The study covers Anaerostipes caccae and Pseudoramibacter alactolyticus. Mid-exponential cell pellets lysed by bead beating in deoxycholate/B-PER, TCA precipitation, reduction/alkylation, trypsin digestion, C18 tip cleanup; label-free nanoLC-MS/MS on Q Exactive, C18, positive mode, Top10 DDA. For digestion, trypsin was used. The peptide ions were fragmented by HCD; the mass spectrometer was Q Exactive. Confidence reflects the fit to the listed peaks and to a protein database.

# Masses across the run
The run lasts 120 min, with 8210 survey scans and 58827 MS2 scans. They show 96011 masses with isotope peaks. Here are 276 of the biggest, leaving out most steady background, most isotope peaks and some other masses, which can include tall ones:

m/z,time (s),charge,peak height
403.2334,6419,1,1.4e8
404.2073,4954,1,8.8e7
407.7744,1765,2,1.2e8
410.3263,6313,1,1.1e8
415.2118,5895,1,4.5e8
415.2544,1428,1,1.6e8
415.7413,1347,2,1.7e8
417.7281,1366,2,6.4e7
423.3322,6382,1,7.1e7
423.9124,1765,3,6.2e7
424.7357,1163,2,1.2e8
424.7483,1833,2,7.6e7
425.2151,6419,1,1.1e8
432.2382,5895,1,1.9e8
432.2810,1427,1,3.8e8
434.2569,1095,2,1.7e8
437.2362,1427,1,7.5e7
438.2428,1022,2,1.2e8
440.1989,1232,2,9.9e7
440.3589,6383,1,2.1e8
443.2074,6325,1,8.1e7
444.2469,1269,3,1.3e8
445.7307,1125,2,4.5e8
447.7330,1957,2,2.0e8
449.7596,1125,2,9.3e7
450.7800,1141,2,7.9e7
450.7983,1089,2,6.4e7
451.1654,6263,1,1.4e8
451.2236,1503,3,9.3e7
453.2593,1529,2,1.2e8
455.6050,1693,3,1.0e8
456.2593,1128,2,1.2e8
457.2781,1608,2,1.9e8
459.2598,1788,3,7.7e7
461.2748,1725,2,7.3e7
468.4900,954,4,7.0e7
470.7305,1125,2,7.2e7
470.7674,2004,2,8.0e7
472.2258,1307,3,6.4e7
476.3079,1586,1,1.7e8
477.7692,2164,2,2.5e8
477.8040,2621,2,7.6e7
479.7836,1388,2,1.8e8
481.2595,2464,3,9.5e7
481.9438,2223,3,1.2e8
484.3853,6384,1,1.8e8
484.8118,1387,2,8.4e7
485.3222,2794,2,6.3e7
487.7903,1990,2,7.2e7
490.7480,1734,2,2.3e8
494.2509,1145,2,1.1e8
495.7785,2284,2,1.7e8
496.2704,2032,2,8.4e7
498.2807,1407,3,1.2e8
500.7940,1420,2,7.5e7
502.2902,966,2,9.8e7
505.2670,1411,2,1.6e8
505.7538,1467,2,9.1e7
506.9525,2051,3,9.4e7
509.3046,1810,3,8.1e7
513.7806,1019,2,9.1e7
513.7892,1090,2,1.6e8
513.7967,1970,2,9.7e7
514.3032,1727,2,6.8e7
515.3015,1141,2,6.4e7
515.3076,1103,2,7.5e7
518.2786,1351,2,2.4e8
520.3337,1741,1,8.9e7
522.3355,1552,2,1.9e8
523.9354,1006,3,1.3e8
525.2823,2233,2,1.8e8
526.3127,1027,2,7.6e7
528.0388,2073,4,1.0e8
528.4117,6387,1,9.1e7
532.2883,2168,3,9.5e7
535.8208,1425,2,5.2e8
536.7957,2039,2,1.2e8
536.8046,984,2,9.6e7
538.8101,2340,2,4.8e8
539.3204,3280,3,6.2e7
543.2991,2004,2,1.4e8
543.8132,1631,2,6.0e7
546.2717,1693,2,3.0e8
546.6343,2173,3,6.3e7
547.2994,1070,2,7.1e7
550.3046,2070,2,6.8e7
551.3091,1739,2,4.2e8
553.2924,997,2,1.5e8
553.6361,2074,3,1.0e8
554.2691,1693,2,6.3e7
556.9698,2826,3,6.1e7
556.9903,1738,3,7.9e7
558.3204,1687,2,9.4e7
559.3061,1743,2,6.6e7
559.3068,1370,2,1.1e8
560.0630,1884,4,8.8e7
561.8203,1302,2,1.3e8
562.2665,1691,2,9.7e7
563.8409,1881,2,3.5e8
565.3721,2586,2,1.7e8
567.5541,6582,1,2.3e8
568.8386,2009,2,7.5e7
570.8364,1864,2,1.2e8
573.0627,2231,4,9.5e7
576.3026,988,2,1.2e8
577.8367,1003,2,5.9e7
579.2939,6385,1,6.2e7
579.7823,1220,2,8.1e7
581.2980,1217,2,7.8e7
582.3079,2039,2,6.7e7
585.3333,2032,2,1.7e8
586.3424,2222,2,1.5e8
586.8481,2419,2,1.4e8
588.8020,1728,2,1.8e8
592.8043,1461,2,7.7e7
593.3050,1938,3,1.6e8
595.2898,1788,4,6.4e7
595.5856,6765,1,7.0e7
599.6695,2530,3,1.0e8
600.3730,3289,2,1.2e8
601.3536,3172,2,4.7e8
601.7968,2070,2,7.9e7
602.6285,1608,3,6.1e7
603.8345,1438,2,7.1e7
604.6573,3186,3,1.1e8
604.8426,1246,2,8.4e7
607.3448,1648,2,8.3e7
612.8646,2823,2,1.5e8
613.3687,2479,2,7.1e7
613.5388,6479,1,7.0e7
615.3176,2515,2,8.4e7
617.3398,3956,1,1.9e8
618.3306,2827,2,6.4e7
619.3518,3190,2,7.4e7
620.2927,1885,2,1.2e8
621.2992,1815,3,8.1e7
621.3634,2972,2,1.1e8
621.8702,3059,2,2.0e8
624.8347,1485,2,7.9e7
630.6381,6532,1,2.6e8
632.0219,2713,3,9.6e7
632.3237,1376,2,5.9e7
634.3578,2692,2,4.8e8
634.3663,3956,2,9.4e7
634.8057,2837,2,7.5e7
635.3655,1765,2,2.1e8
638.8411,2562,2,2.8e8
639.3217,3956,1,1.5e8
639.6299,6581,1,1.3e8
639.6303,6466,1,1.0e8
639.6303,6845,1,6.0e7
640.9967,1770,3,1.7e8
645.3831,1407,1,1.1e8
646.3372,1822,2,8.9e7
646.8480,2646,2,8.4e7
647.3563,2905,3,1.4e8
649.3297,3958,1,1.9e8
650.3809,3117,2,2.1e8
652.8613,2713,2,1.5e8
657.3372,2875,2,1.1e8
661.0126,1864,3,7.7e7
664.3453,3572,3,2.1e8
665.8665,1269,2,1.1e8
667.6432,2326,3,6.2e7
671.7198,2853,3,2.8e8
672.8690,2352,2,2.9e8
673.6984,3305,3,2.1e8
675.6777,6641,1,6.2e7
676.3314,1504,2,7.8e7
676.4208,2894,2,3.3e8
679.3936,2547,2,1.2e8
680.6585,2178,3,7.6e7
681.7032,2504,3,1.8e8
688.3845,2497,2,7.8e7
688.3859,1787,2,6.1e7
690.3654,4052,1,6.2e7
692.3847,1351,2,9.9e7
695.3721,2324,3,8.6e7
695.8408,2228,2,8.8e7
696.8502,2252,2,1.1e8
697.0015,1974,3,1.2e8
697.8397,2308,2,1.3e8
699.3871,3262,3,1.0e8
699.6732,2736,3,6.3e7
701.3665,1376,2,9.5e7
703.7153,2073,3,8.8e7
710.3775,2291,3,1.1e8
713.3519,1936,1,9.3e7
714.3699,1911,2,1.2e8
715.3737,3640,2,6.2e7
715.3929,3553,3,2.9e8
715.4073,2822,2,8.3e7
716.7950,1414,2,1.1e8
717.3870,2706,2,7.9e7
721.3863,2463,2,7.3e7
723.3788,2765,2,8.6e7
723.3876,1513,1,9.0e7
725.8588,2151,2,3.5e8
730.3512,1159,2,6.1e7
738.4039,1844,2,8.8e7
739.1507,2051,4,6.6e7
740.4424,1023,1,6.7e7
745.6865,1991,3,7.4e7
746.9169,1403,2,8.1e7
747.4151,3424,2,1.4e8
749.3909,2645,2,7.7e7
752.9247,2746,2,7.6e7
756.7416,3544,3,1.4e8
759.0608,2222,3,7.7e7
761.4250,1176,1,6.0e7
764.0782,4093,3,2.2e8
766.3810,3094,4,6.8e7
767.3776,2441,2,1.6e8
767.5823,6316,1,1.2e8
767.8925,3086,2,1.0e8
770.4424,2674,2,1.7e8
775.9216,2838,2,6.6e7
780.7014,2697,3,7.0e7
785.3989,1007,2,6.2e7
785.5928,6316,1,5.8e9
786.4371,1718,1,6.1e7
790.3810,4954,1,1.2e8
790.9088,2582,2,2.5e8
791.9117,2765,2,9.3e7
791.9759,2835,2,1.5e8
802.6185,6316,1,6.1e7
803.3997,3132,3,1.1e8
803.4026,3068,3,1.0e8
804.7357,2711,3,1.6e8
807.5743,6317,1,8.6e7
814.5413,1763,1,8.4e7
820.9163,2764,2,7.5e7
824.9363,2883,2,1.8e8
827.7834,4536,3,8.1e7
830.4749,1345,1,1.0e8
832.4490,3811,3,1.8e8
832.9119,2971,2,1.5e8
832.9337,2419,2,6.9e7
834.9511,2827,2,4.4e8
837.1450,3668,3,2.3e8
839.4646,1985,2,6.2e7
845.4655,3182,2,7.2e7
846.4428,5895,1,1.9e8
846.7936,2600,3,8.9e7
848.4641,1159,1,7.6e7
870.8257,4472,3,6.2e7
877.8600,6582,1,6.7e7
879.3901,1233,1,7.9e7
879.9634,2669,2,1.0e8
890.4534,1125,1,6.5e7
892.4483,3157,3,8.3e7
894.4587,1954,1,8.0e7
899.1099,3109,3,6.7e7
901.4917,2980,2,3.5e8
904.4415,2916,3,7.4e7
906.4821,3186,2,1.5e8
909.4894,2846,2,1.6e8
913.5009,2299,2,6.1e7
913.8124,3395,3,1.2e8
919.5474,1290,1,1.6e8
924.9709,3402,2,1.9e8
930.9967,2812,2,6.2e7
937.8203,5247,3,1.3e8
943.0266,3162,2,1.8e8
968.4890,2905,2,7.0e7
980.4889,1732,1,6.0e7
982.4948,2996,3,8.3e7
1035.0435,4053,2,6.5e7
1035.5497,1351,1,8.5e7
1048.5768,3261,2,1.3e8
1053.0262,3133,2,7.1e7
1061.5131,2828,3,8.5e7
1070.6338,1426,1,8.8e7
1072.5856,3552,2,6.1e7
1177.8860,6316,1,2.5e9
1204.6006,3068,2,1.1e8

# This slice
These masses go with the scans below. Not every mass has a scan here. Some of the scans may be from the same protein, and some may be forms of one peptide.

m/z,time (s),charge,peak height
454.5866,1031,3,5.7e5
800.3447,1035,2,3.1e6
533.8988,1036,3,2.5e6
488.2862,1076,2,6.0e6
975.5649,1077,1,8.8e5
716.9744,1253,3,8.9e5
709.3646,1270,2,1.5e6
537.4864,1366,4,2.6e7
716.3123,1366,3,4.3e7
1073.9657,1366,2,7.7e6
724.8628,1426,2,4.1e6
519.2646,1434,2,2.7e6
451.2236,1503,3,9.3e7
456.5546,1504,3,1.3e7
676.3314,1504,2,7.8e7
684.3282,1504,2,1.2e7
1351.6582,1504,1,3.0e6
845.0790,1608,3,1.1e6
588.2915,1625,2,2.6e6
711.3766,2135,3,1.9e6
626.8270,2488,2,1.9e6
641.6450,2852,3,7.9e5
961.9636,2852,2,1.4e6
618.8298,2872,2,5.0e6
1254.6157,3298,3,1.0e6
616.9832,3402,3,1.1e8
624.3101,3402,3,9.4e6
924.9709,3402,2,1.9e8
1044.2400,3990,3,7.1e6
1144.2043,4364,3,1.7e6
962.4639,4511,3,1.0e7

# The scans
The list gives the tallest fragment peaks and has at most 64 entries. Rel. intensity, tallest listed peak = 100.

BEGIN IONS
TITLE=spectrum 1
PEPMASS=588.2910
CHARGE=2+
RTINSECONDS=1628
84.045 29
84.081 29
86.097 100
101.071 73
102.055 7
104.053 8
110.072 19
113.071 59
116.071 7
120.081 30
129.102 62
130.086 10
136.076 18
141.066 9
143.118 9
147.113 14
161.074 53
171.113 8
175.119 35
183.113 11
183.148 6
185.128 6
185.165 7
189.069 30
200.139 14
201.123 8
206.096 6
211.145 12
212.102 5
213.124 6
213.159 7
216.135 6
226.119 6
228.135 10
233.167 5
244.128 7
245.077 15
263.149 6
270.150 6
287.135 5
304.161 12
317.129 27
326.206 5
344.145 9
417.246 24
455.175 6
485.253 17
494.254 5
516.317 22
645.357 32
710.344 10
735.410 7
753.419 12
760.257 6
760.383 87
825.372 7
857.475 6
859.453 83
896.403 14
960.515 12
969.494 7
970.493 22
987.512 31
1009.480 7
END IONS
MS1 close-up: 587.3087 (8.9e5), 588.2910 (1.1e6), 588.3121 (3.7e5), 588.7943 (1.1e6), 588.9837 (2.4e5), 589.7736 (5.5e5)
Explained peaks:
imm(E-H2O) 84.045
imm(L/I) 86.097
imm(Q) 101.071
imm(E) 102.055
imm(M) 104.053
a2+ 161.074
y1+ 175.119
internal VI-CO 185.165
b2+ 189.069
internal QV-CO 200.139
internal VI 213.159
internal QV 228.135
internal DE 245.077
y2-NH3+ 287.135
y2+ 304.161
b3+ 317.129
internal VDE 344.145
y3+ 417.246
y8-H2O++ 485.253
y4+ 516.317
y5+ 645.357
y6+ 760.383
y7+ 859.453
y8-H2O+ 969.494
y8-NH3+ 970.493
y8+ 987.512
Putative peptide: GMQVDEVIER
How sure: secure

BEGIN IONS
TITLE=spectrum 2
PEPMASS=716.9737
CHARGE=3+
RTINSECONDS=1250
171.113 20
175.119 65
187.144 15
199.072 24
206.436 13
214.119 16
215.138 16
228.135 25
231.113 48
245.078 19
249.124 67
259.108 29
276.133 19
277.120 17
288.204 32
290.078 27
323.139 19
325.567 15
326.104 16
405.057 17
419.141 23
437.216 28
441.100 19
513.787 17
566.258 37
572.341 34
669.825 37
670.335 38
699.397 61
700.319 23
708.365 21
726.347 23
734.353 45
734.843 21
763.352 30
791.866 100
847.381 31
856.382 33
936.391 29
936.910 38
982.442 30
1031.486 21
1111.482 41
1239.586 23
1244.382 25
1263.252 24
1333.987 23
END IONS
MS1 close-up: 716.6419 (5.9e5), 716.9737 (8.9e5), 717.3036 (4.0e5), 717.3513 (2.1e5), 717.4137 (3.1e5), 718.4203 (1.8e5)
Explained peaks:
y1+ 175.119
internal EN(+0.98) 245.078
a2+ 249.124
b2-H2O+ 259.108
b2+ 277.120
b3-H2O+ 419.141
y3+ 437.216
y4+ 566.258
y10++ 669.825
y11++ 734.353
y12++ 791.866
y13-H2O++ 847.381
y13++ 856.382
y14++ 936.391
y7+ 982.442
y8+ 1111.482
y9+ 1239.586
Putative peptide: EFC(+57.02)EN(+0.98)EVKEQC(+57.02)KEFDR via the M+1 peak
How sure: probable

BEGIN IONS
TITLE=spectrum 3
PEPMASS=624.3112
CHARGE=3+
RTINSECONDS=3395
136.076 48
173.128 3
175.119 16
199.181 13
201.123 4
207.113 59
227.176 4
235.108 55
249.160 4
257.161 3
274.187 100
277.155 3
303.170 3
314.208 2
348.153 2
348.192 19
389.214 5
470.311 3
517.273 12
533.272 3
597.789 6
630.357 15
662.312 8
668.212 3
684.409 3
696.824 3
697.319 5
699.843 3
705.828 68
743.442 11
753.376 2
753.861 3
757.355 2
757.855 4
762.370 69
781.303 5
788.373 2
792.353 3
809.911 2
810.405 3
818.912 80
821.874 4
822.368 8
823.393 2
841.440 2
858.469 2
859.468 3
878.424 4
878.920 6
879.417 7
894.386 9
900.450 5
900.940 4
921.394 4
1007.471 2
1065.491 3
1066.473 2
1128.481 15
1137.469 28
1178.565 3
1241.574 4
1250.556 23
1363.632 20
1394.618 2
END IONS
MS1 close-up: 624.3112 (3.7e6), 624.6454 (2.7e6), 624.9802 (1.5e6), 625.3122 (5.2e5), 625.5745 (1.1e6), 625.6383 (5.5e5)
Explained peaks:
imm(Y) 136.076
internal IS-CO 173.128
y1+ 175.119
internal LI-CO 199.181
internal IS 201.123
a2+ 207.113
internal LI 227.176
b2+ 235.108
internal YL-CO 249.160
y2-NH3+ 257.161
y2+ 274.187
internal YL 277.155
internal LIS 314.208
b3+ 348.192
y3+ 389.214
y4+ 517.273
y9++ 533.272
y10++ 597.789
y5+ 630.357
y11++ 662.312
y12-H2O++ 696.824
y12-NH3++ 697.319
y12++ 705.828
y6+ 743.442
y13-NH3++ 753.861
y13++ 762.370
y14-H2O++ 809.911
y14-NH3++ 810.405
y14++ 818.912
y15++ 900.450
b10+ 1128.481
b11+ 1241.574
Putative peptide: AYLISEEANDLLQDVR plus a sodium ion in place of a proton (+21.982 Da), site not determined
How sure: probable

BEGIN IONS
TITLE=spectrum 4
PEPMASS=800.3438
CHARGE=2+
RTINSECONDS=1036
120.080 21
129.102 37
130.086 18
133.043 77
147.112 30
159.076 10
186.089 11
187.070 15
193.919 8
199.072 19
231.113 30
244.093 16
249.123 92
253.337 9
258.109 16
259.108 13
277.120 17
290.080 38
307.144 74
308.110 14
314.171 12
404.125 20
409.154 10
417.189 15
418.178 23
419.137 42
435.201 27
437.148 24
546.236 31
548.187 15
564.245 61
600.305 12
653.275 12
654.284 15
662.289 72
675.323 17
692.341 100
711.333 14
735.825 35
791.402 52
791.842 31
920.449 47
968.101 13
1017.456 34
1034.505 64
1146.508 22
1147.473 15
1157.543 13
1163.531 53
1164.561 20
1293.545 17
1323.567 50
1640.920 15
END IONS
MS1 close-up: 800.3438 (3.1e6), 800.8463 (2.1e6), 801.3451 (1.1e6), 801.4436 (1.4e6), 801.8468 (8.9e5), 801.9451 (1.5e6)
Explained peaks:
imm(F) 120.080
y1-H2O+ 129.102
y1-NH3+ 130.086
imm(C(cam)) 133.043
y1+ 147.112
internal EN 244.093
a2+ 249.123
internal EQ 258.109
b2-H2O+ 259.108
b2+ 277.120
internal C(+57.02)E 290.080
y2+ 307.144
internal C(+57.02)EN 404.125
a3+ 409.154
y3-H2O+ 417.189
y3-NH3+ 418.178
b3-H2O+ 419.137
y3+ 435.201
b3+ 437.148
y4-H2O+ 546.236
b4-H2O+ 548.187
y4+ 564.245
y10-H2O++ 653.275
y10++ 662.289
y5-NH3+ 675.323
y5+ 692.341
y11++ 735.825
y6+ 791.402
precursor-NH3++ 791.842
y7+ 920.449
y8-NH3+ 1017.456
y8+ 1034.505
y9-NH3+ 1146.508
b9-H2O+ 1147.473
y9+ 1163.531
b10+ 1293.545
y10+ 1323.567
Putative peptide: EFC(+57.02)ENEVKEQC(+57.02)K
How sure: secure

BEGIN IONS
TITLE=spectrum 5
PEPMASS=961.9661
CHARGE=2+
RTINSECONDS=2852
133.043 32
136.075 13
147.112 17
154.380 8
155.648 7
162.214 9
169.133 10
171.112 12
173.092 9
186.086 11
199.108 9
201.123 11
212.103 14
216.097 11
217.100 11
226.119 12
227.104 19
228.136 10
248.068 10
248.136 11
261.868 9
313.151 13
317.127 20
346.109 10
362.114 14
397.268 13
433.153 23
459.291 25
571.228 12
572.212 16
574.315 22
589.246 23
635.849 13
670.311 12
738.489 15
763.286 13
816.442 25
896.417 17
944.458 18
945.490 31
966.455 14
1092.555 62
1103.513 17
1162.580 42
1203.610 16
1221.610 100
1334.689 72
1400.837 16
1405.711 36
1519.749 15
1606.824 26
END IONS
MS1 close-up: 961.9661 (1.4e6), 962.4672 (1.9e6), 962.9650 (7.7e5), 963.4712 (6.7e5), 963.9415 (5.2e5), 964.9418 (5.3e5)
Explained peaks:
imm(C(cam)) 133.043
y1+ 147.112
internal NA 186.086
internal C(+57.02)S 248.068
b3+ 317.127
internal C(+57.02)SN 362.114
y4+ 459.291
b6-H2O+ 571.228
b6-NH3+ 572.212
y5+ 574.315
b6+ 589.246
y7+ 816.442
y8+ 945.490
y9+ 1092.555
y10-H2O+ 1203.610
y10+ 1221.610
y11+ 1334.689
y12+ 1405.711
y13+ 1519.749
y14+ 1606.824
Putative peptide: GVC(+57.02)SNAIEFEIEDNVVK
How sure: secure

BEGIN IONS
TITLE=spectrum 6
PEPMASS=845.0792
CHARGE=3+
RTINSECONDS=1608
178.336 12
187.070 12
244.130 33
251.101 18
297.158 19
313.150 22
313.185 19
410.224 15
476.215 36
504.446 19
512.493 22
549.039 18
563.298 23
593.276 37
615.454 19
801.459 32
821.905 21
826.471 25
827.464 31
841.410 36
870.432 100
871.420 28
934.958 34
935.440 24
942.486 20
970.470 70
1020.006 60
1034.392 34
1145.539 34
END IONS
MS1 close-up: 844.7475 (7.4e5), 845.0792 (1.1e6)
Explained peaks:
b3+ 244.130
internal SY 251.101
b4-H2O+ 313.150
b5-H2O+ 476.215
y5+ 593.276
y15++ 821.905
y16++ 870.432
y17++ 934.958
y8+ 942.486
y19++ 1020.006
Putative peptide: SGVSYVAEPGGSIRDDHVIATC(+57.02)NK via the M+1 peak
How sure: probable

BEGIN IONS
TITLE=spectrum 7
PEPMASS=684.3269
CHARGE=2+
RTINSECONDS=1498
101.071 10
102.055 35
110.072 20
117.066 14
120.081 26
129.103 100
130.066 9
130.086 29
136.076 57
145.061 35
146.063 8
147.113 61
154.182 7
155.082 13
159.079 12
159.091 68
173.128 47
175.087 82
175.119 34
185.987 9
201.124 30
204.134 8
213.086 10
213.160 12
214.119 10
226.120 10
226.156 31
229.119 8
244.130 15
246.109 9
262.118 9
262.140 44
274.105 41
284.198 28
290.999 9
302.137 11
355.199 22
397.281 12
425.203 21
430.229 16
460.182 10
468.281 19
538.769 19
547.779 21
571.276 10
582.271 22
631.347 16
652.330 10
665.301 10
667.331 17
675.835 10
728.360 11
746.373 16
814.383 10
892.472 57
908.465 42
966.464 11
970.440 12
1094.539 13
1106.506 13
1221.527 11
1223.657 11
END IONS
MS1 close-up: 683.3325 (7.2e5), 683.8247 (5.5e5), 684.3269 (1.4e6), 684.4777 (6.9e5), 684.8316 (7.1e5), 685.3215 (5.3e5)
Explained peaks:
imm(E) 102.055
a2+ 117.066
y1-H2O+ 129.103
y1-NH3+ 130.086
imm(Y) 136.076
b2+ 145.061
b2+ M+1 146.063
y1+ 147.113
imm(W) 159.091
y2-H2O+ 244.130
a3+ 246.109
y2+ 262.140
b3+ 274.105
y3+ 425.203
b4+ 460.182
y8-H2O++ 538.769
y8++ 547.779
y5+ 667.331
y7+ 908.465
y8+ 1094.539
b9+ 1106.506
b10+ 1221.527
Putative peptide: SGEWP(+15.99)KEIYDK
How sure: favoured
Close rivals: SGEW(+15.99)PKEIYDK [outside chance]
Same sequence; the site is what is uncertain.

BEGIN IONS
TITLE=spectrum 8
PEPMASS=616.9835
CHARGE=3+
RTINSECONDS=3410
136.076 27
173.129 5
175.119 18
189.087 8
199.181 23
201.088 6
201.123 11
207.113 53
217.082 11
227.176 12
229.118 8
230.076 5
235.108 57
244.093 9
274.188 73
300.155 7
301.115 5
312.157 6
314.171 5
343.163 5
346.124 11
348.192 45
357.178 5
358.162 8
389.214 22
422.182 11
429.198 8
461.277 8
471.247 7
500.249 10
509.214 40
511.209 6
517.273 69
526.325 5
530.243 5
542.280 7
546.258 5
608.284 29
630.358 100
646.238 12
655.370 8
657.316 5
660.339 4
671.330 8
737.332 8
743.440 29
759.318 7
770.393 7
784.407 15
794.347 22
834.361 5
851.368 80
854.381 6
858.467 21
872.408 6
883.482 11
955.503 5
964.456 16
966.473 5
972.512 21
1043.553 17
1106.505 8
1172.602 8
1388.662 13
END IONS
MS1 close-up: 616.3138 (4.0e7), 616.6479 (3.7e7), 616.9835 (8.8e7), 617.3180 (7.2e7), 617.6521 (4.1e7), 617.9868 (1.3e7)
Against scan 3, the neutral mass is about 21.98 Da lighter. Recurring here: that scan's b2+, b3+, y1+, y2+, y3+, y4+, y5+ and y6+. Moved by the same mass: scan 3's b10+ to 1106.505.
Explained peaks:
imm(Y) 136.076
internal IS-CO 173.129
y1+ 175.119
internal SE-CO 189.087
internal LI-CO 199.181
internal EA 201.088
internal IS 201.123
a2+ 207.113
internal SE 217.082
internal LI 227.176
internal DL 229.118
internal ND 230.076
b2+ 235.108
internal QD 244.093
y2+ 274.188
internal AND 301.115
internal NDL 343.163
internal SEE 346.124
b3+ 348.192
internal LQD 357.178
y3+ 389.214
b4+ 461.277
y4-NH3+ 500.249
y4+ 517.273
y5+ 630.358
y6+ 743.440
y7+ 858.467
y8+ 972.512
y9+ 1043.553
b10+ 1106.505
y10+ 1172.602
y12+ 1388.662
Putative peptide: AYLISEEANDLLQDVR
How sure: secure

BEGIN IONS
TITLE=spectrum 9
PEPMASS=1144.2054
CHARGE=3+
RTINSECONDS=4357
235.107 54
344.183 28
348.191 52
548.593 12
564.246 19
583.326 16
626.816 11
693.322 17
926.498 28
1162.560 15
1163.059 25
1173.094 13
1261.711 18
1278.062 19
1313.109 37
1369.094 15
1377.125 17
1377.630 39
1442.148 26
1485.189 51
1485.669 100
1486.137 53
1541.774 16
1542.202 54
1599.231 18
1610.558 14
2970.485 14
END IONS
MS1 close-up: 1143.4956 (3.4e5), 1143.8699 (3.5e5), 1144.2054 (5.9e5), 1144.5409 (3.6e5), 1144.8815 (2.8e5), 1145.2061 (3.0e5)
Explained peaks:
b2+ 235.107
b3+ 348.191
y4+ 564.246
y18++ 1162.560
y18++ M+1 1163.059
y21++ 1313.109
y22-NH3++ 1369.094
y22++ 1377.630
y23++ 1442.148
y24++ 1485.669
y25++ 1542.202
Putative peptide: AYLISEEAN(+0.98)DLLQDVREFC(+57.02)ENEVKEQC(+57.02)K
How sure: uncertain
Close rivals: AYLISEEANDLLQDVREFC(+57.02)EN(+0.98)EVKEQC(+57.02)K [outside chance]; AYLISEEANDLLQ(+0.98)DVREFC(+57.02)ENEVKEQC(+57.02)K [outside chance]
Same sequence; the site is what is uncertain.

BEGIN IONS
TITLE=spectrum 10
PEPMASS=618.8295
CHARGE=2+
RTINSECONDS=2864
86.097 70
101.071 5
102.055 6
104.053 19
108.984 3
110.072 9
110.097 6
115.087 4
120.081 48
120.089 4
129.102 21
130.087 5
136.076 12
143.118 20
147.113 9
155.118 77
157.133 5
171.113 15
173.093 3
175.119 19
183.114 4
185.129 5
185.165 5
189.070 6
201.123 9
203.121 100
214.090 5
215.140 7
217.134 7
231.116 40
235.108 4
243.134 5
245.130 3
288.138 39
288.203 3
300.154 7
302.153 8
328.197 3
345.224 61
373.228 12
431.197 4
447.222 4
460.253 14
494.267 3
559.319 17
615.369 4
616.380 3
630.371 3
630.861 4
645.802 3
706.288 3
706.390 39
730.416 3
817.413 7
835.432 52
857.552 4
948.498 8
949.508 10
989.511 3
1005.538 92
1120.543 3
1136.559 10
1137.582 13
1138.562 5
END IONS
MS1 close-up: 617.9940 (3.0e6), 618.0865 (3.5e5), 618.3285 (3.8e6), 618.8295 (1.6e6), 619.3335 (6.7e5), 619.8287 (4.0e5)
Explained peaks:
imm(L/I) 86.097
imm(E) 102.055
imm(M) 104.053
imm(F) 120.081
internal GL-CO 143.118
internal GL 171.113
y1+ 175.119
internal MG 189.070
a2+ 203.121
internal LE-CO 215.140
b2+ 231.116
internal LE 243.134
b3+ 288.138
y2+ 288.203
internal GLE 300.154
internal MGL 302.153
y3-NH3+ 328.197
y3+ 345.224
internal MGLE 431.197
internal GLEF 447.222
y4+ 460.253
y9-H2O++ 494.267
y5+ 559.319
y6+ 706.390
y7-H2O+ 817.413
y7+ 835.432
y9+ 1005.538
Putative peptide: VMGLEFVDGIR via the M+1 peak
How sure: secure

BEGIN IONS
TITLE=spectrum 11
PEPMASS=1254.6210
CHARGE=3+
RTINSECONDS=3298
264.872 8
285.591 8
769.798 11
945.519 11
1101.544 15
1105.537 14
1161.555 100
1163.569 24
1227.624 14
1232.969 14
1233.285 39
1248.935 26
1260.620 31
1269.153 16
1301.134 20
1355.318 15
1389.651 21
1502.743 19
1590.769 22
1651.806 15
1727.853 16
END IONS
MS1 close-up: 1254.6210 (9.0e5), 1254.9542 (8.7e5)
Explained peaks:
y11+ 1161.555
y12+ 1260.620
y13+ 1389.651
y14+ 1502.743
Putative peptide: SGEWPKEIYDKAIEM(+15.99)QLHSLEVPEEYGGPGLSR via the M+1 peak
How sure: outside chance
Close rivals: SGEWPKEIYDKAIEM(+15.99)Q(+0.98)LHSLEVPEEYGGPGLSR [outside chance]; SGEW(+15.99)PKEIYDKAIEMQLHSLEVPEEYGGPGLSR via the M+1 peak [outside chance]

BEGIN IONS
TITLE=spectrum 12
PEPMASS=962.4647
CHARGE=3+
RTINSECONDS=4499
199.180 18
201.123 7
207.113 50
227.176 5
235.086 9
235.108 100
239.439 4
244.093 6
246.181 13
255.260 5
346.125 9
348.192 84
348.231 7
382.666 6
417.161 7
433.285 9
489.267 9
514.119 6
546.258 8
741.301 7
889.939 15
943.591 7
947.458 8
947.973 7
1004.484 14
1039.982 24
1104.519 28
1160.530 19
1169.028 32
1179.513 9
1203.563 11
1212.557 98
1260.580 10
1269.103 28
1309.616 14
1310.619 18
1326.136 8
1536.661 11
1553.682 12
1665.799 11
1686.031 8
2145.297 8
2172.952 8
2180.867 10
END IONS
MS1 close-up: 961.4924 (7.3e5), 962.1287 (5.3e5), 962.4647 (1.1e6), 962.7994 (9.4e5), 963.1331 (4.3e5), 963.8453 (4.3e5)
Explained peaks:
internal LI-CO 199.180
internal IS 201.123
a2+ 207.113
internal LI 227.176
b2+ 235.108
internal QD 244.093
y2+ 246.181
internal SEE 346.125
b3+ 348.192
internal SEEA 417.161
y4+ 489.267
y14++ 889.939
y15++ 947.458
y16++ 1004.484
y17++ 1039.982
y18++ 1104.519
y19-NH3++ 1160.530
y19++ 1169.028
y20-H2O++ 1203.563
y20++ 1212.557
y21-NH3++ 1260.580
y21++ 1269.103
y10+ 1309.616
y10+ M+1 1310.619
y13+ 1665.799
Putative peptide: AYLISEEANDLLQDVREFC(+57.02)ENEVK via the M+1 peak
How sure: secure

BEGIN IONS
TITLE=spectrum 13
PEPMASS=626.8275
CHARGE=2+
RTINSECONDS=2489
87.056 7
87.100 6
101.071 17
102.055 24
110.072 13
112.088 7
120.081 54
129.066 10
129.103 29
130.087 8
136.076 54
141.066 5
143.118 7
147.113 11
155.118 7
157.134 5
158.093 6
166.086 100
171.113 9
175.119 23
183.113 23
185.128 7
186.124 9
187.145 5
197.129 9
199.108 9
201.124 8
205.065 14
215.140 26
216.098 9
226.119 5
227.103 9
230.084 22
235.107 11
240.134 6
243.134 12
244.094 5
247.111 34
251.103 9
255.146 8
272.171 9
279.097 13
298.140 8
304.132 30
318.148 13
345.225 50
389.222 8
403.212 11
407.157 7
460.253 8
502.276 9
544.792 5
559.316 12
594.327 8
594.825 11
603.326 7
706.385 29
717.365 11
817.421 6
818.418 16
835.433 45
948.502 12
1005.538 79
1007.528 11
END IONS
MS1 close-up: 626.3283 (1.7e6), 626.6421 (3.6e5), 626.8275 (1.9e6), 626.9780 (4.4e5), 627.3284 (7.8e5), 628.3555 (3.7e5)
Explained peaks:
imm(E) 102.055
imm(R-NH3) 112.088
imm(F) 120.081
y1-NH3+ 158.093
y1+ 175.119
b2-CH4SO+ 183.113
b3-CH4SO+ 240.134
b2+ 247.111
b3+ 304.132
internal M(+15.99)GL 318.148
y3+ 345.225
y4+ 460.253
y5+ 559.316
precursor-CH4SO++ 594.327
precursor-CH4SO++ M+1 594.825
y6+ 706.385
y7-H2O+ 817.421
y7-H2O+ M+1 818.418
y7+ 835.433
y8+ 948.502
y9+ 1005.538
Putative peptide: VM(+15.99)GLEFVDGIR via the M+1 peak
How sure: secure

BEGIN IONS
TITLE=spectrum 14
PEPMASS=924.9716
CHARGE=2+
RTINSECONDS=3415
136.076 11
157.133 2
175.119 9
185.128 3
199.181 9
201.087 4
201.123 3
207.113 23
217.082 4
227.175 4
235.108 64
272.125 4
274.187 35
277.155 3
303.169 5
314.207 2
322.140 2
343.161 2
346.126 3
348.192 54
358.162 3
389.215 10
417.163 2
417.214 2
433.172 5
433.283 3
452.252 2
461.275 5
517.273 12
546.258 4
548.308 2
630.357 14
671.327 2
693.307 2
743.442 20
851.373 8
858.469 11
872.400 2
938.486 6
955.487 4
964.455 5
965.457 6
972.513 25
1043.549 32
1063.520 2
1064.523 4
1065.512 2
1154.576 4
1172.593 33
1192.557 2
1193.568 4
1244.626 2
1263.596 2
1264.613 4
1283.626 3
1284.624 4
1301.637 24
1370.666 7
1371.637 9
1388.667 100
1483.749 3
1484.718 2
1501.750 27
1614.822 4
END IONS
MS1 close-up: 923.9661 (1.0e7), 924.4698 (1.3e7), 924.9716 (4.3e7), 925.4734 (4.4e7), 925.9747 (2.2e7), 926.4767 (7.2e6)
Same neutral mass as scan 8, in a different charge state and at about the same time. The peaks in common include that scan's y4+, y5+, y6+, y7+, y8+, y9+, y10+ and y12+.
Explained peaks:
imm(Y) 136.076
y1+ 175.119
internal LI-CO 199.181
internal EA 201.087
internal IS 201.123
a2+ 207.113
internal SE 217.082
internal LI 227.175
b2+ 235.108
y2+ 274.187
internal YL 277.155
internal LIS 314.207
internal NDL 343.161
internal SEE 346.126
b3+ 348.192
y3+ 389.215
internal SEEA 417.163
a4+ 433.283
b4+ 461.275
y4+ 517.273
b5+ 548.308
y5+ 630.357
y6+ 743.442
y7+ 858.469
y8-NH3+ 955.487
y8+ 972.513
y9+ 1043.549
y10-H2O+ 1154.576
y10+ 1172.593
y11-H2O+ 1283.626
y11-H2O+ M+1 1284.624
y11+ 1301.637
y12-H2O+ 1370.666
y12-NH3+ 1371.637
y12+ 1388.667
y13-H2O+ 1483.749
y13-NH3+ 1484.718
y13+ 1501.750
y14+ 1614.822
Putative peptide: AYLISEEANDLLQDVR
How sure: secure

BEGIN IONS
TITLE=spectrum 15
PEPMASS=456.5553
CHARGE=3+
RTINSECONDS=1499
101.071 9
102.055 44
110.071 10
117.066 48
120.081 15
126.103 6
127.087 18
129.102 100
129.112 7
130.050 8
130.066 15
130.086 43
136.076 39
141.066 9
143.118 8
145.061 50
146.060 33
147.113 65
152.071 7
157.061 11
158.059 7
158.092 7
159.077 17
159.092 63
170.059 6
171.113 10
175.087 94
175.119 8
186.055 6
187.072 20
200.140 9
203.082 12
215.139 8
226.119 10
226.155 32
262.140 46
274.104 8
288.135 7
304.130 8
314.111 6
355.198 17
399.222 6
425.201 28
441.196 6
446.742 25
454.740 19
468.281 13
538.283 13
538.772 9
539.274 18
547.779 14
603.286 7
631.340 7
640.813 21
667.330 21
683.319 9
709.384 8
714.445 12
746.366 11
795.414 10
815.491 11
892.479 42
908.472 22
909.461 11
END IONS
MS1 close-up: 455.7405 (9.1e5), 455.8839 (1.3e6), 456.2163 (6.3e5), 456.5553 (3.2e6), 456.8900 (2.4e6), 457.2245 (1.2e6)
Explained peaks:
imm(E) 102.055
a2+ 117.066
y1-H2O+ 129.102
y1-NH3+ 130.086
imm(Y) 136.076
b2+ 145.061
y1+ 147.113
internal GE-CO 159.077
imm(W) 159.092
internal GE 187.072
internal PK 226.155
y2+ 262.140
b3+ 274.104
internal PKE 355.198
y3+ 425.201
y7++ 446.742
internal PKEI 468.281
y4+ 538.283
y8-H2O++ 538.772
y8++ 547.779
y10++ 640.813
y5+ 667.330
b6-H2O+ 683.319
y7+ 892.479
Putative peptide: SGEW(+15.99)PKEIYDK
How sure: uncertain
Close rivals: SGEWP(+15.99)KEIYDK [outside chance]
Same sequence; the site is what is uncertain.

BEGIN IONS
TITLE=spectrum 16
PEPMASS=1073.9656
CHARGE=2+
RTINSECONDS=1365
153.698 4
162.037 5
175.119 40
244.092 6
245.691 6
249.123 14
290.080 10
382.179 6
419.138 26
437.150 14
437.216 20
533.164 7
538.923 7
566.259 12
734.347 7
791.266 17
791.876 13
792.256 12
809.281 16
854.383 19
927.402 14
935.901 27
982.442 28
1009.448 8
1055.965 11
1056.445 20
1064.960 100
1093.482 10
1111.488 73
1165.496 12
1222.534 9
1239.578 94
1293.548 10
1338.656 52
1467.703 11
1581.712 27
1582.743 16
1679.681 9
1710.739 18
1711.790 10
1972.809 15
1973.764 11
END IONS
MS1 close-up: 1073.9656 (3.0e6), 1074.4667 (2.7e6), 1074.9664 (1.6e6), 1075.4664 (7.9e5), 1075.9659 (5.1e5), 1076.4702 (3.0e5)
Compared with scan 4, this peptide measures about 547.24 Da heavier. The peaks in common include that scan's b3+ and b10+. Shifted by that mass: scan 4's y2+ to 854.383 (y6+ here), y3+ to 982.442 (y7+ here), y4+ to 1111.488 (y8+ here), y5+ to 1239.578 (y9+ here), y6+ to 1338.656 (y10+ here).
Explained peaks:
y1+ 175.119
internal EN 244.092
a2+ 249.123
internal C(+57.02)E 290.080
b3-H2O+ 419.138
b3+ 437.150
y3+ 437.216
internal C(+57.02)ENE 533.164
y4+ 566.259
y11++ 734.347
b6-H2O+ 791.266
b6-NH3+ 792.256
b6+ 809.281
y6+ 854.383
y14-NH3++ 927.402
y14++ 935.901
y7+ 982.442
y15++ 1009.448
precursor-H2O++ 1064.960
y8-H2O+ 1093.482
y8+ 1111.488
b9+ 1165.496
y9-NH3+ 1222.534
y9+ 1239.578
b10+ 1293.548
y10+ 1338.656
y11+ 1467.703
y12+ 1581.712
b13+ 1710.739
b15+ 1972.809
Putative peptide: EFC(+57.02)ENEVKEQC(+57.02)KEFDR
How sure: secure

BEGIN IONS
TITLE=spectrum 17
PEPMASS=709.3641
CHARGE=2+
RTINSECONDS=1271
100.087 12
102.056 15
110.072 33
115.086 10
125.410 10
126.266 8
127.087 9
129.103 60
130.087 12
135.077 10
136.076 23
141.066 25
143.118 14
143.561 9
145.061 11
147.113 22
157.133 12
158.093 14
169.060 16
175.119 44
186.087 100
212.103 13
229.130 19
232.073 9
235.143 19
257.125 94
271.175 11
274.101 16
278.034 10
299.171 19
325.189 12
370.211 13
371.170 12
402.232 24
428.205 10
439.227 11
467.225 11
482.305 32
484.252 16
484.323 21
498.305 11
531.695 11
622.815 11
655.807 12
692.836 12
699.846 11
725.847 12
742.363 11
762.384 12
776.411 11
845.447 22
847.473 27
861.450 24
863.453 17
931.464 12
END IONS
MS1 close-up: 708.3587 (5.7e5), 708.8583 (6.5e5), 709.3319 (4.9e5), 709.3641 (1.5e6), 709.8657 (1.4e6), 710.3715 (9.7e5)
Explained peaks: -
Putative peptide: unassigned

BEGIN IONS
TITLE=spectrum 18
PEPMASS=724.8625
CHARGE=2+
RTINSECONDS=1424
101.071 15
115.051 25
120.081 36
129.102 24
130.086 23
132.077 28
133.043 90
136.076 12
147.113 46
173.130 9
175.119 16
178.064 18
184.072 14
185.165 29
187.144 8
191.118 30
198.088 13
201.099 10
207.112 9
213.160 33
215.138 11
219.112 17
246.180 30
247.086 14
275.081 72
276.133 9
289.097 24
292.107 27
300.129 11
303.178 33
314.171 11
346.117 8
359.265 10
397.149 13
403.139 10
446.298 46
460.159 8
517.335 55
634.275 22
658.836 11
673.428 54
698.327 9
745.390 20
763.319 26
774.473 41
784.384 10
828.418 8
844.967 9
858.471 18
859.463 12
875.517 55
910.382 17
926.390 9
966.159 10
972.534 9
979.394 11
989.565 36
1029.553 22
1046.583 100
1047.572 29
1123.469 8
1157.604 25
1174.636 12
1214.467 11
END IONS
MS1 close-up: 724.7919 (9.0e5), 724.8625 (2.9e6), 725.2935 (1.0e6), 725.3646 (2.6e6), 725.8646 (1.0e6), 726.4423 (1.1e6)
Explained peaks:
imm(Q) 101.071
b2+ 115.051
y1-H2O+ 129.102
y1-NH3+ 130.086
imm(C(cam)) 133.043
y1+ 147.113
internal LV-CO 185.165
internal LV 213.160
y2+ 246.180
a3+ 247.086
b3+ 275.081
internal C(+57.02)Q 289.097
internal QGN 300.129
internal GC(+57.02)Q 346.117
y3+ 359.265
b4+ 403.139
y4+ 446.298
b5+ 460.159
y5+ 517.335
y13-H2O++ 658.836
y7+ 673.428
y8+ 774.473
y9+ 875.517
y10-NH3+ 972.534
y10+ 989.565
y11-NH3+ 1029.553
y11+ 1046.583
y12-NH3+ 1157.604
y12+ 1174.636
Putative peptide: GGC(+57.02)QGNTTGVASLVK
How sure: secure

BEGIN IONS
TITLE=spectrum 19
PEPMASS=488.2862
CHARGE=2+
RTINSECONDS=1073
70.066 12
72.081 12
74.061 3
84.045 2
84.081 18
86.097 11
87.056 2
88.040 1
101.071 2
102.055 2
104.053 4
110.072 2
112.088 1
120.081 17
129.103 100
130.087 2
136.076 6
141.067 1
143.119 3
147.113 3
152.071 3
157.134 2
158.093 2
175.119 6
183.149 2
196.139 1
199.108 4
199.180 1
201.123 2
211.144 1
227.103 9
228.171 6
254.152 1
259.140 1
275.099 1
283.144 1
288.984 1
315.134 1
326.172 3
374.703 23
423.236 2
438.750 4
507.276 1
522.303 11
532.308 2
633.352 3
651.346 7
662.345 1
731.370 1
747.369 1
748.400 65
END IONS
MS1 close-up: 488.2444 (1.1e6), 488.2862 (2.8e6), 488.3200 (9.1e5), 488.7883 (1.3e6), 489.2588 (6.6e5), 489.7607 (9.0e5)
Explained peaks:
imm(P) 70.066
imm(V) 72.081
imm(T) 74.061
imm(E-H2O) 84.045
imm(K-NH3) 84.081
imm(E) 102.055
imm(R-NH3) 112.088
imm(F) 120.081
y1-NH3+ 158.093
y1+ 175.119
internal PE-CO 199.108
b2-NH3+ 211.144
internal PE 227.103
b2+ 228.171
y2-NH3+ 259.140
internal PEV 326.172
y6++ 374.703
y3+ 423.236
y7++ 438.750
y4+ 522.303
y5+ 651.346
y6-NH3+ 731.370
y6+ 748.400
Putative peptide: VKPEVFTR
How sure: secure

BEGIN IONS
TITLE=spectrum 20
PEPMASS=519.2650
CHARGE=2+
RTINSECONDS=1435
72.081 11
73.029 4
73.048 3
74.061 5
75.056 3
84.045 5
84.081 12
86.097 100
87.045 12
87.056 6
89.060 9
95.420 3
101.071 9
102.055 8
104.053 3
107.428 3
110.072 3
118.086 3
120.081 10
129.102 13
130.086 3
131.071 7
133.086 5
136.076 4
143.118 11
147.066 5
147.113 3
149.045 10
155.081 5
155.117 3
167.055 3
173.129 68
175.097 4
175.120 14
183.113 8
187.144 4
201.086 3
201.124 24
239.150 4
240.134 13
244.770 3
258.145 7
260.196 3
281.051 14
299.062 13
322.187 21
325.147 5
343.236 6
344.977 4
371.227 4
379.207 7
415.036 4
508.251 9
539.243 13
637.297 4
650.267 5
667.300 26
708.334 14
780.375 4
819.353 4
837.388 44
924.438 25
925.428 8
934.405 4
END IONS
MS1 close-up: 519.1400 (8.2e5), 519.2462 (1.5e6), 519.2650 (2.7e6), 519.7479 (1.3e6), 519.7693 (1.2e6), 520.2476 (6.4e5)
Explained peaks:
imm(Q-NH3) 84.045
imm(L/I) 86.097
imm(Q) 101.071
imm(F) 120.081
a2+ 173.129
y1+ 175.120
b2-H2O+ 183.113
b2+ 201.124
b3-H2O+ 240.134
b3+ 258.145
y2+ 322.187
a4+ 343.236
b4+ 371.227
y3+ 379.207
y4+ 539.243
y5-NH3+ 650.267
y5+ 667.300
y6+ 780.375
y7+ 837.388
y8+ 924.438
Putative peptide: LSGIQC(+57.02)GFR
How sure: secure

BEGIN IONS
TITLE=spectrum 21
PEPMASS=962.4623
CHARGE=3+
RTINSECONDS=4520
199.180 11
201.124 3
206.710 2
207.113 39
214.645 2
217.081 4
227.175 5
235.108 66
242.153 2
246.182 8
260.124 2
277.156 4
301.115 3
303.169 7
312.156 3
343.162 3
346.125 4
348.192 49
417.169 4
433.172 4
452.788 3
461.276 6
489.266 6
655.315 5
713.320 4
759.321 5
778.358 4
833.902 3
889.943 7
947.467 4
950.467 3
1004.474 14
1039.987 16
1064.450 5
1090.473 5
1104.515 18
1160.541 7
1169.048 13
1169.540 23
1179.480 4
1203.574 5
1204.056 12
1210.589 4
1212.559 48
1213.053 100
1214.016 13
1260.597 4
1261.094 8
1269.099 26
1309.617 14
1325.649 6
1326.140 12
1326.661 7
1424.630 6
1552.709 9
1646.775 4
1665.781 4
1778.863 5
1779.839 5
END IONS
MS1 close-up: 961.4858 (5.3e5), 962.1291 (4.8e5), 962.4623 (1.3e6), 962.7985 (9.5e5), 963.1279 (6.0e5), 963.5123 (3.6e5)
Explained peaks:
internal LI-CO 199.180
internal IS 201.124
a2+ 207.113
internal SE 217.081
internal LI 227.175
b2+ 235.108
y2+ 246.182
internal YL 277.156
internal AND 301.115
internal NDL 343.162
internal SEE 346.125
b3+ 348.192
b4+ 461.276
y4+ 489.266
y10++ 655.315
y14++ 889.943
y15++ 947.467
y16++ 1004.474
y17++ 1039.987
y18++ 1104.515
y19-NH3++ 1160.541
y19++ 1169.048
y19++ M+1 1169.540
y20-NH3++ 1204.056
y20++ 1212.559
y20++ M+1 1213.053
y21-NH3++ 1260.597
y21-NH3++ M+1 1261.094
y21++ 1269.099
y10+ 1309.617
y22++ 1325.649
y22++ M+1 1326.140
y11+ 1424.630
y12+ 1552.709
y13+ 1665.781
y14+ 1778.863
Putative peptide: AYLISEEANDLLQDVREFC(+57.02)ENEVK via the M+1 peak
How sure: secure

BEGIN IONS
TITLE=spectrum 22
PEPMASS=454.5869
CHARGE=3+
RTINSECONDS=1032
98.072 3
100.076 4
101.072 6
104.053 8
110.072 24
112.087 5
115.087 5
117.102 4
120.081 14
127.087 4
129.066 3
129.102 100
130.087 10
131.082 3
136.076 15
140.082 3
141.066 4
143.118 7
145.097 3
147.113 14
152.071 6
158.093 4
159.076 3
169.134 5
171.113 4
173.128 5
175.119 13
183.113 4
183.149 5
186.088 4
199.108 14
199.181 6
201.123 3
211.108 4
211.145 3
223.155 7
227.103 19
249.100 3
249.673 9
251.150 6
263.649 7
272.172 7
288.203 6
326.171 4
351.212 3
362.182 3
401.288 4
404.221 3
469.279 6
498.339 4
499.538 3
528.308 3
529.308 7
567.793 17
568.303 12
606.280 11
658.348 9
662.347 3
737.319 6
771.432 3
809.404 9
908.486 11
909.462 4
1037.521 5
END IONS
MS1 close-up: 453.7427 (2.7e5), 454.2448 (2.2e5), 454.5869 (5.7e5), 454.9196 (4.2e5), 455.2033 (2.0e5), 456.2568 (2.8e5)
Compared with scan 19, this peptide measures about 386.18 Da heavier. Shifted by that mass, divided by the ion's charge: scan 19's y3+ to 809.404 (y6+ here), y4+ to 908.486 (y7+ here), y5+ to 1037.521 (y8+ here), y6++ to 567.793 (y9++ here).
Explained peaks:
imm(R-NH3) 112.087
imm(F) 120.081
y1-H2O+ 129.102
y1-NH3+ 130.087
y1+ 147.113
b2-NH3+ 211.145
y9++ 567.793
y5+ 662.347
y6+ 809.404
y7+ 908.486
y8+ 1037.521
Putative peptide: VKPEVFTREEK
How sure: secure

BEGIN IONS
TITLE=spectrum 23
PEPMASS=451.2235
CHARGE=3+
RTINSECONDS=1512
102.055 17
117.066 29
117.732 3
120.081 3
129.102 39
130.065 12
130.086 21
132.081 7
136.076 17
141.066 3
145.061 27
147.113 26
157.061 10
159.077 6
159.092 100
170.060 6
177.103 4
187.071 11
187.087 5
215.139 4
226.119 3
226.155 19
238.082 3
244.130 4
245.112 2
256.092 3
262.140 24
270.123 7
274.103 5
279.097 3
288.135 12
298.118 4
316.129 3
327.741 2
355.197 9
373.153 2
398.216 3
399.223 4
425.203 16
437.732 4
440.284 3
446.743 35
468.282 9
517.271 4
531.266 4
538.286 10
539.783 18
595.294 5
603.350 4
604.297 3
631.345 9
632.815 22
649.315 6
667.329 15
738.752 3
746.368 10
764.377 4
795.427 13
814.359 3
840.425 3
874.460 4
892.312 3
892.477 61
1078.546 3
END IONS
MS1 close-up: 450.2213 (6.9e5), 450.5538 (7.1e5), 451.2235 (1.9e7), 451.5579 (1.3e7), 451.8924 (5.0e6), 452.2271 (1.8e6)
Explained peaks:
imm(E) 102.055
a2+ 117.066
y1-H2O+ 129.102
y1-NH3+ 130.086
imm(Y) 136.076
b2+ 145.061
y1+ 147.113
internal GE-CO 159.077
imm(W) 159.092
internal GE 187.071
internal PK 226.155
y2-H2O+ 244.130
y2-NH3+ 245.112
b3-H2O+ 256.092
y2+ 262.140
b3+ 274.103
internal YD 279.097
internal EW-CO 288.135
internal EW-H2O 298.118
internal EW 316.129
internal PKE 355.197
internal GEW 373.153
y6++ 398.216
y3+ 425.203
y7-H2O++ 437.732
y7++ 446.743
internal PKEI 468.282
y8-NH3++ 531.266
y4+ 538.286
y8++ 539.783
y9-H2O++ 595.294
y9++ 604.297
internal PKEIY 631.345
y10++ 632.815
y5-H2O+ 649.315
y5+ 667.329
internal PKEIYD 746.368
y6+ 795.427
y7-H2O+ 874.460
y7+ 892.477
y8+ 1078.546
Putative peptide: SGEWPKEIYDK
How sure: secure

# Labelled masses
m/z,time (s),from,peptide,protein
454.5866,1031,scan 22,VKPEVFTREEK,AICARFT/IMPCHase bienzyme (B0MGH2)
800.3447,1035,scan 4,EFC(+57.02)ENEVKEQC(+57.02)K,"Acyl-CoA dehydrogenase, C-terminal domain protein (B0MCQ4)"
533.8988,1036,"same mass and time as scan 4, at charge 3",EFC(+57.02)ENEVKEQC(+57.02)K,"Acyl-CoA dehydrogenase, C-terminal domain protein (B0MCQ4)"
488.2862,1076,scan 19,VKPEVFTR,AICARFT/IMPCHase bienzyme (B0MGH2)
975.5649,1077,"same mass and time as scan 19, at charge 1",VKPEVFTR,AICARFT/IMPCHase bienzyme (B0MGH2)
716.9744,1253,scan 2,EFC(+57.02)EN(+0.98)EVKEQC(+57.02)KEFDR via the M+1 peak,"Acyl-CoA dehydrogenase, C-terminal domain protein (B0MCQ4)"
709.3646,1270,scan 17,no label,-
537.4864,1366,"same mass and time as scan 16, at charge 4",EFC(+57.02)ENEVKEQC(+57.02)KEFDR,"Acyl-CoA dehydrogenase, C-terminal domain protein (B0MCQ4)"
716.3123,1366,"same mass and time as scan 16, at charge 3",EFC(+57.02)ENEVKEQC(+57.02)KEFDR,"Acyl-CoA dehydrogenase, C-terminal domain protein (B0MCQ4)"
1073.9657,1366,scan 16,EFC(+57.02)ENEVKEQC(+57.02)KEFDR,"Acyl-CoA dehydrogenase, C-terminal domain protein (B0MCQ4)"
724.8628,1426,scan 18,GGC(+57.02)QGNTTGVASLVK,ribonucleoside-diphosphate reductase (B0MH81)
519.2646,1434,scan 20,LSGIQC(+57.02)GFR,ribonucleoside-diphosphate reductase (B0MH81)
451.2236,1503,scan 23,SGEWPKEIYDK,"Acyl-CoA dehydrogenase, C-terminal domain protein (B0MCQ4)"
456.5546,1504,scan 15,SGEW(+15.99)PKEIYDK (uncertain),"Acyl-CoA dehydrogenase, C-terminal domain protein (B0MCQ4), if the peptide is right"
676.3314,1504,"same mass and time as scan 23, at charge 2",SGEWPKEIYDK,"Acyl-CoA dehydrogenase, C-terminal domain protein (B0MCQ4)"
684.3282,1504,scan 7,SGEWP(+15.99)KEIYDK (uncertain),"Acyl-CoA dehydrogenase, C-terminal domain protein (B0MCQ4), if the peptide is right"
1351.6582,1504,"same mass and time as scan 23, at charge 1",SGEWPKEIYDK,"Acyl-CoA dehydrogenase, C-terminal domain protein (B0MCQ4)"
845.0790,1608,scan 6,SGVSYVAEPGGSIRDDHVIATC(+57.02)NK via the M+1 peak,AICARFT/IMPCHase bienzyme (B0MGH2)
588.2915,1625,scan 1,GMQVDEVIER,ribonucleoside-diphosphate reductase (B0MH81)
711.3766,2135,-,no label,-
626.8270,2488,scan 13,VM(+15.99)GLEFVDGIR via the M+1 peak,AICARFT/IMPCHase bienzyme (B0MGH2)
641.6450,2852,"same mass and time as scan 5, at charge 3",GVC(+57.02)SNAIEFEIEDNVVK,ribonucleoside-diphosphate reductase (B0MH81)
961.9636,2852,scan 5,GVC(+57.02)SNAIEFEIEDNVVK,ribonucleoside-diphosphate reductase (B0MH81)
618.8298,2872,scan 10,VMGLEFVDGIR via the M+1 peak,AICARFT/IMPCHase bienzyme (B0MGH2)
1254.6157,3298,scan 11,SGEWPKEIYDKAIEM(+15.99)QLHSLEVPEEYGGPGLSR via the M+1 peak (only a guess),"Acyl-CoA dehydrogenase, C-terminal domain protein (B0MCQ4), if the peptide is right"
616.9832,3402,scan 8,AYLISEEANDLLQDVR,"Acyl-CoA dehydrogenase, C-terminal domain protein (B0MCQ4)"
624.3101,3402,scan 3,AYLISEEANDLLQDVR + a sodium ion in place of a proton (+21.982 Da) (site open),"Acyl-CoA dehydrogenase, C-terminal domain protein (B0MCQ4)"
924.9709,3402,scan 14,AYLISEEANDLLQDVR,"Acyl-CoA dehydrogenase, C-terminal domain protein (B0MCQ4)"
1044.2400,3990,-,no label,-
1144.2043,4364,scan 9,AYLISEEAN(+0.98)DLLQDVREFC(+57.02)ENEVKEQC(+57.02)K (only a guess),"Acyl-CoA dehydrogenase, C-terminal domain protein (B0MCQ4), if the peptide is right"
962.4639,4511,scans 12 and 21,AYLISEEANDLLQDVREFC(+57.02)ENEVK via the M+1 peak,"Acyl-CoA dehydrogenase, C-terminal domain protein (B0MCQ4)"

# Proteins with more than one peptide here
- Scans 1, 5, 18 and 20: 4 peptides of ribonucleoside-diphosphate reductase (ANACAC_02843, B0MH81, Anaerostipes caccae). These scans cover residues 7-23 and 29-62 of its 81 residues.
- Scans 2, 3, 4, 8, 12, 14, 16, 21 and 23: 5 peptides of Acyl-CoA dehydrogenase, C-terminal domain protein (ANACAC_01346, B0MCQ4, Anaerostipes caccae). These scans cover residues 2-44 of its 378 residues. Scans 7, 9, 11 and 15 may belong here too.
- Scans 6, 10, 13, 19 and 22: 4 peptides of AICARFT/IMPCHase bienzyme (ANACAC_02685, B0MGH2, Anaerostipes caccae). These scans cover residues 273-283, 314-324 and 354-377 of its 392 residues.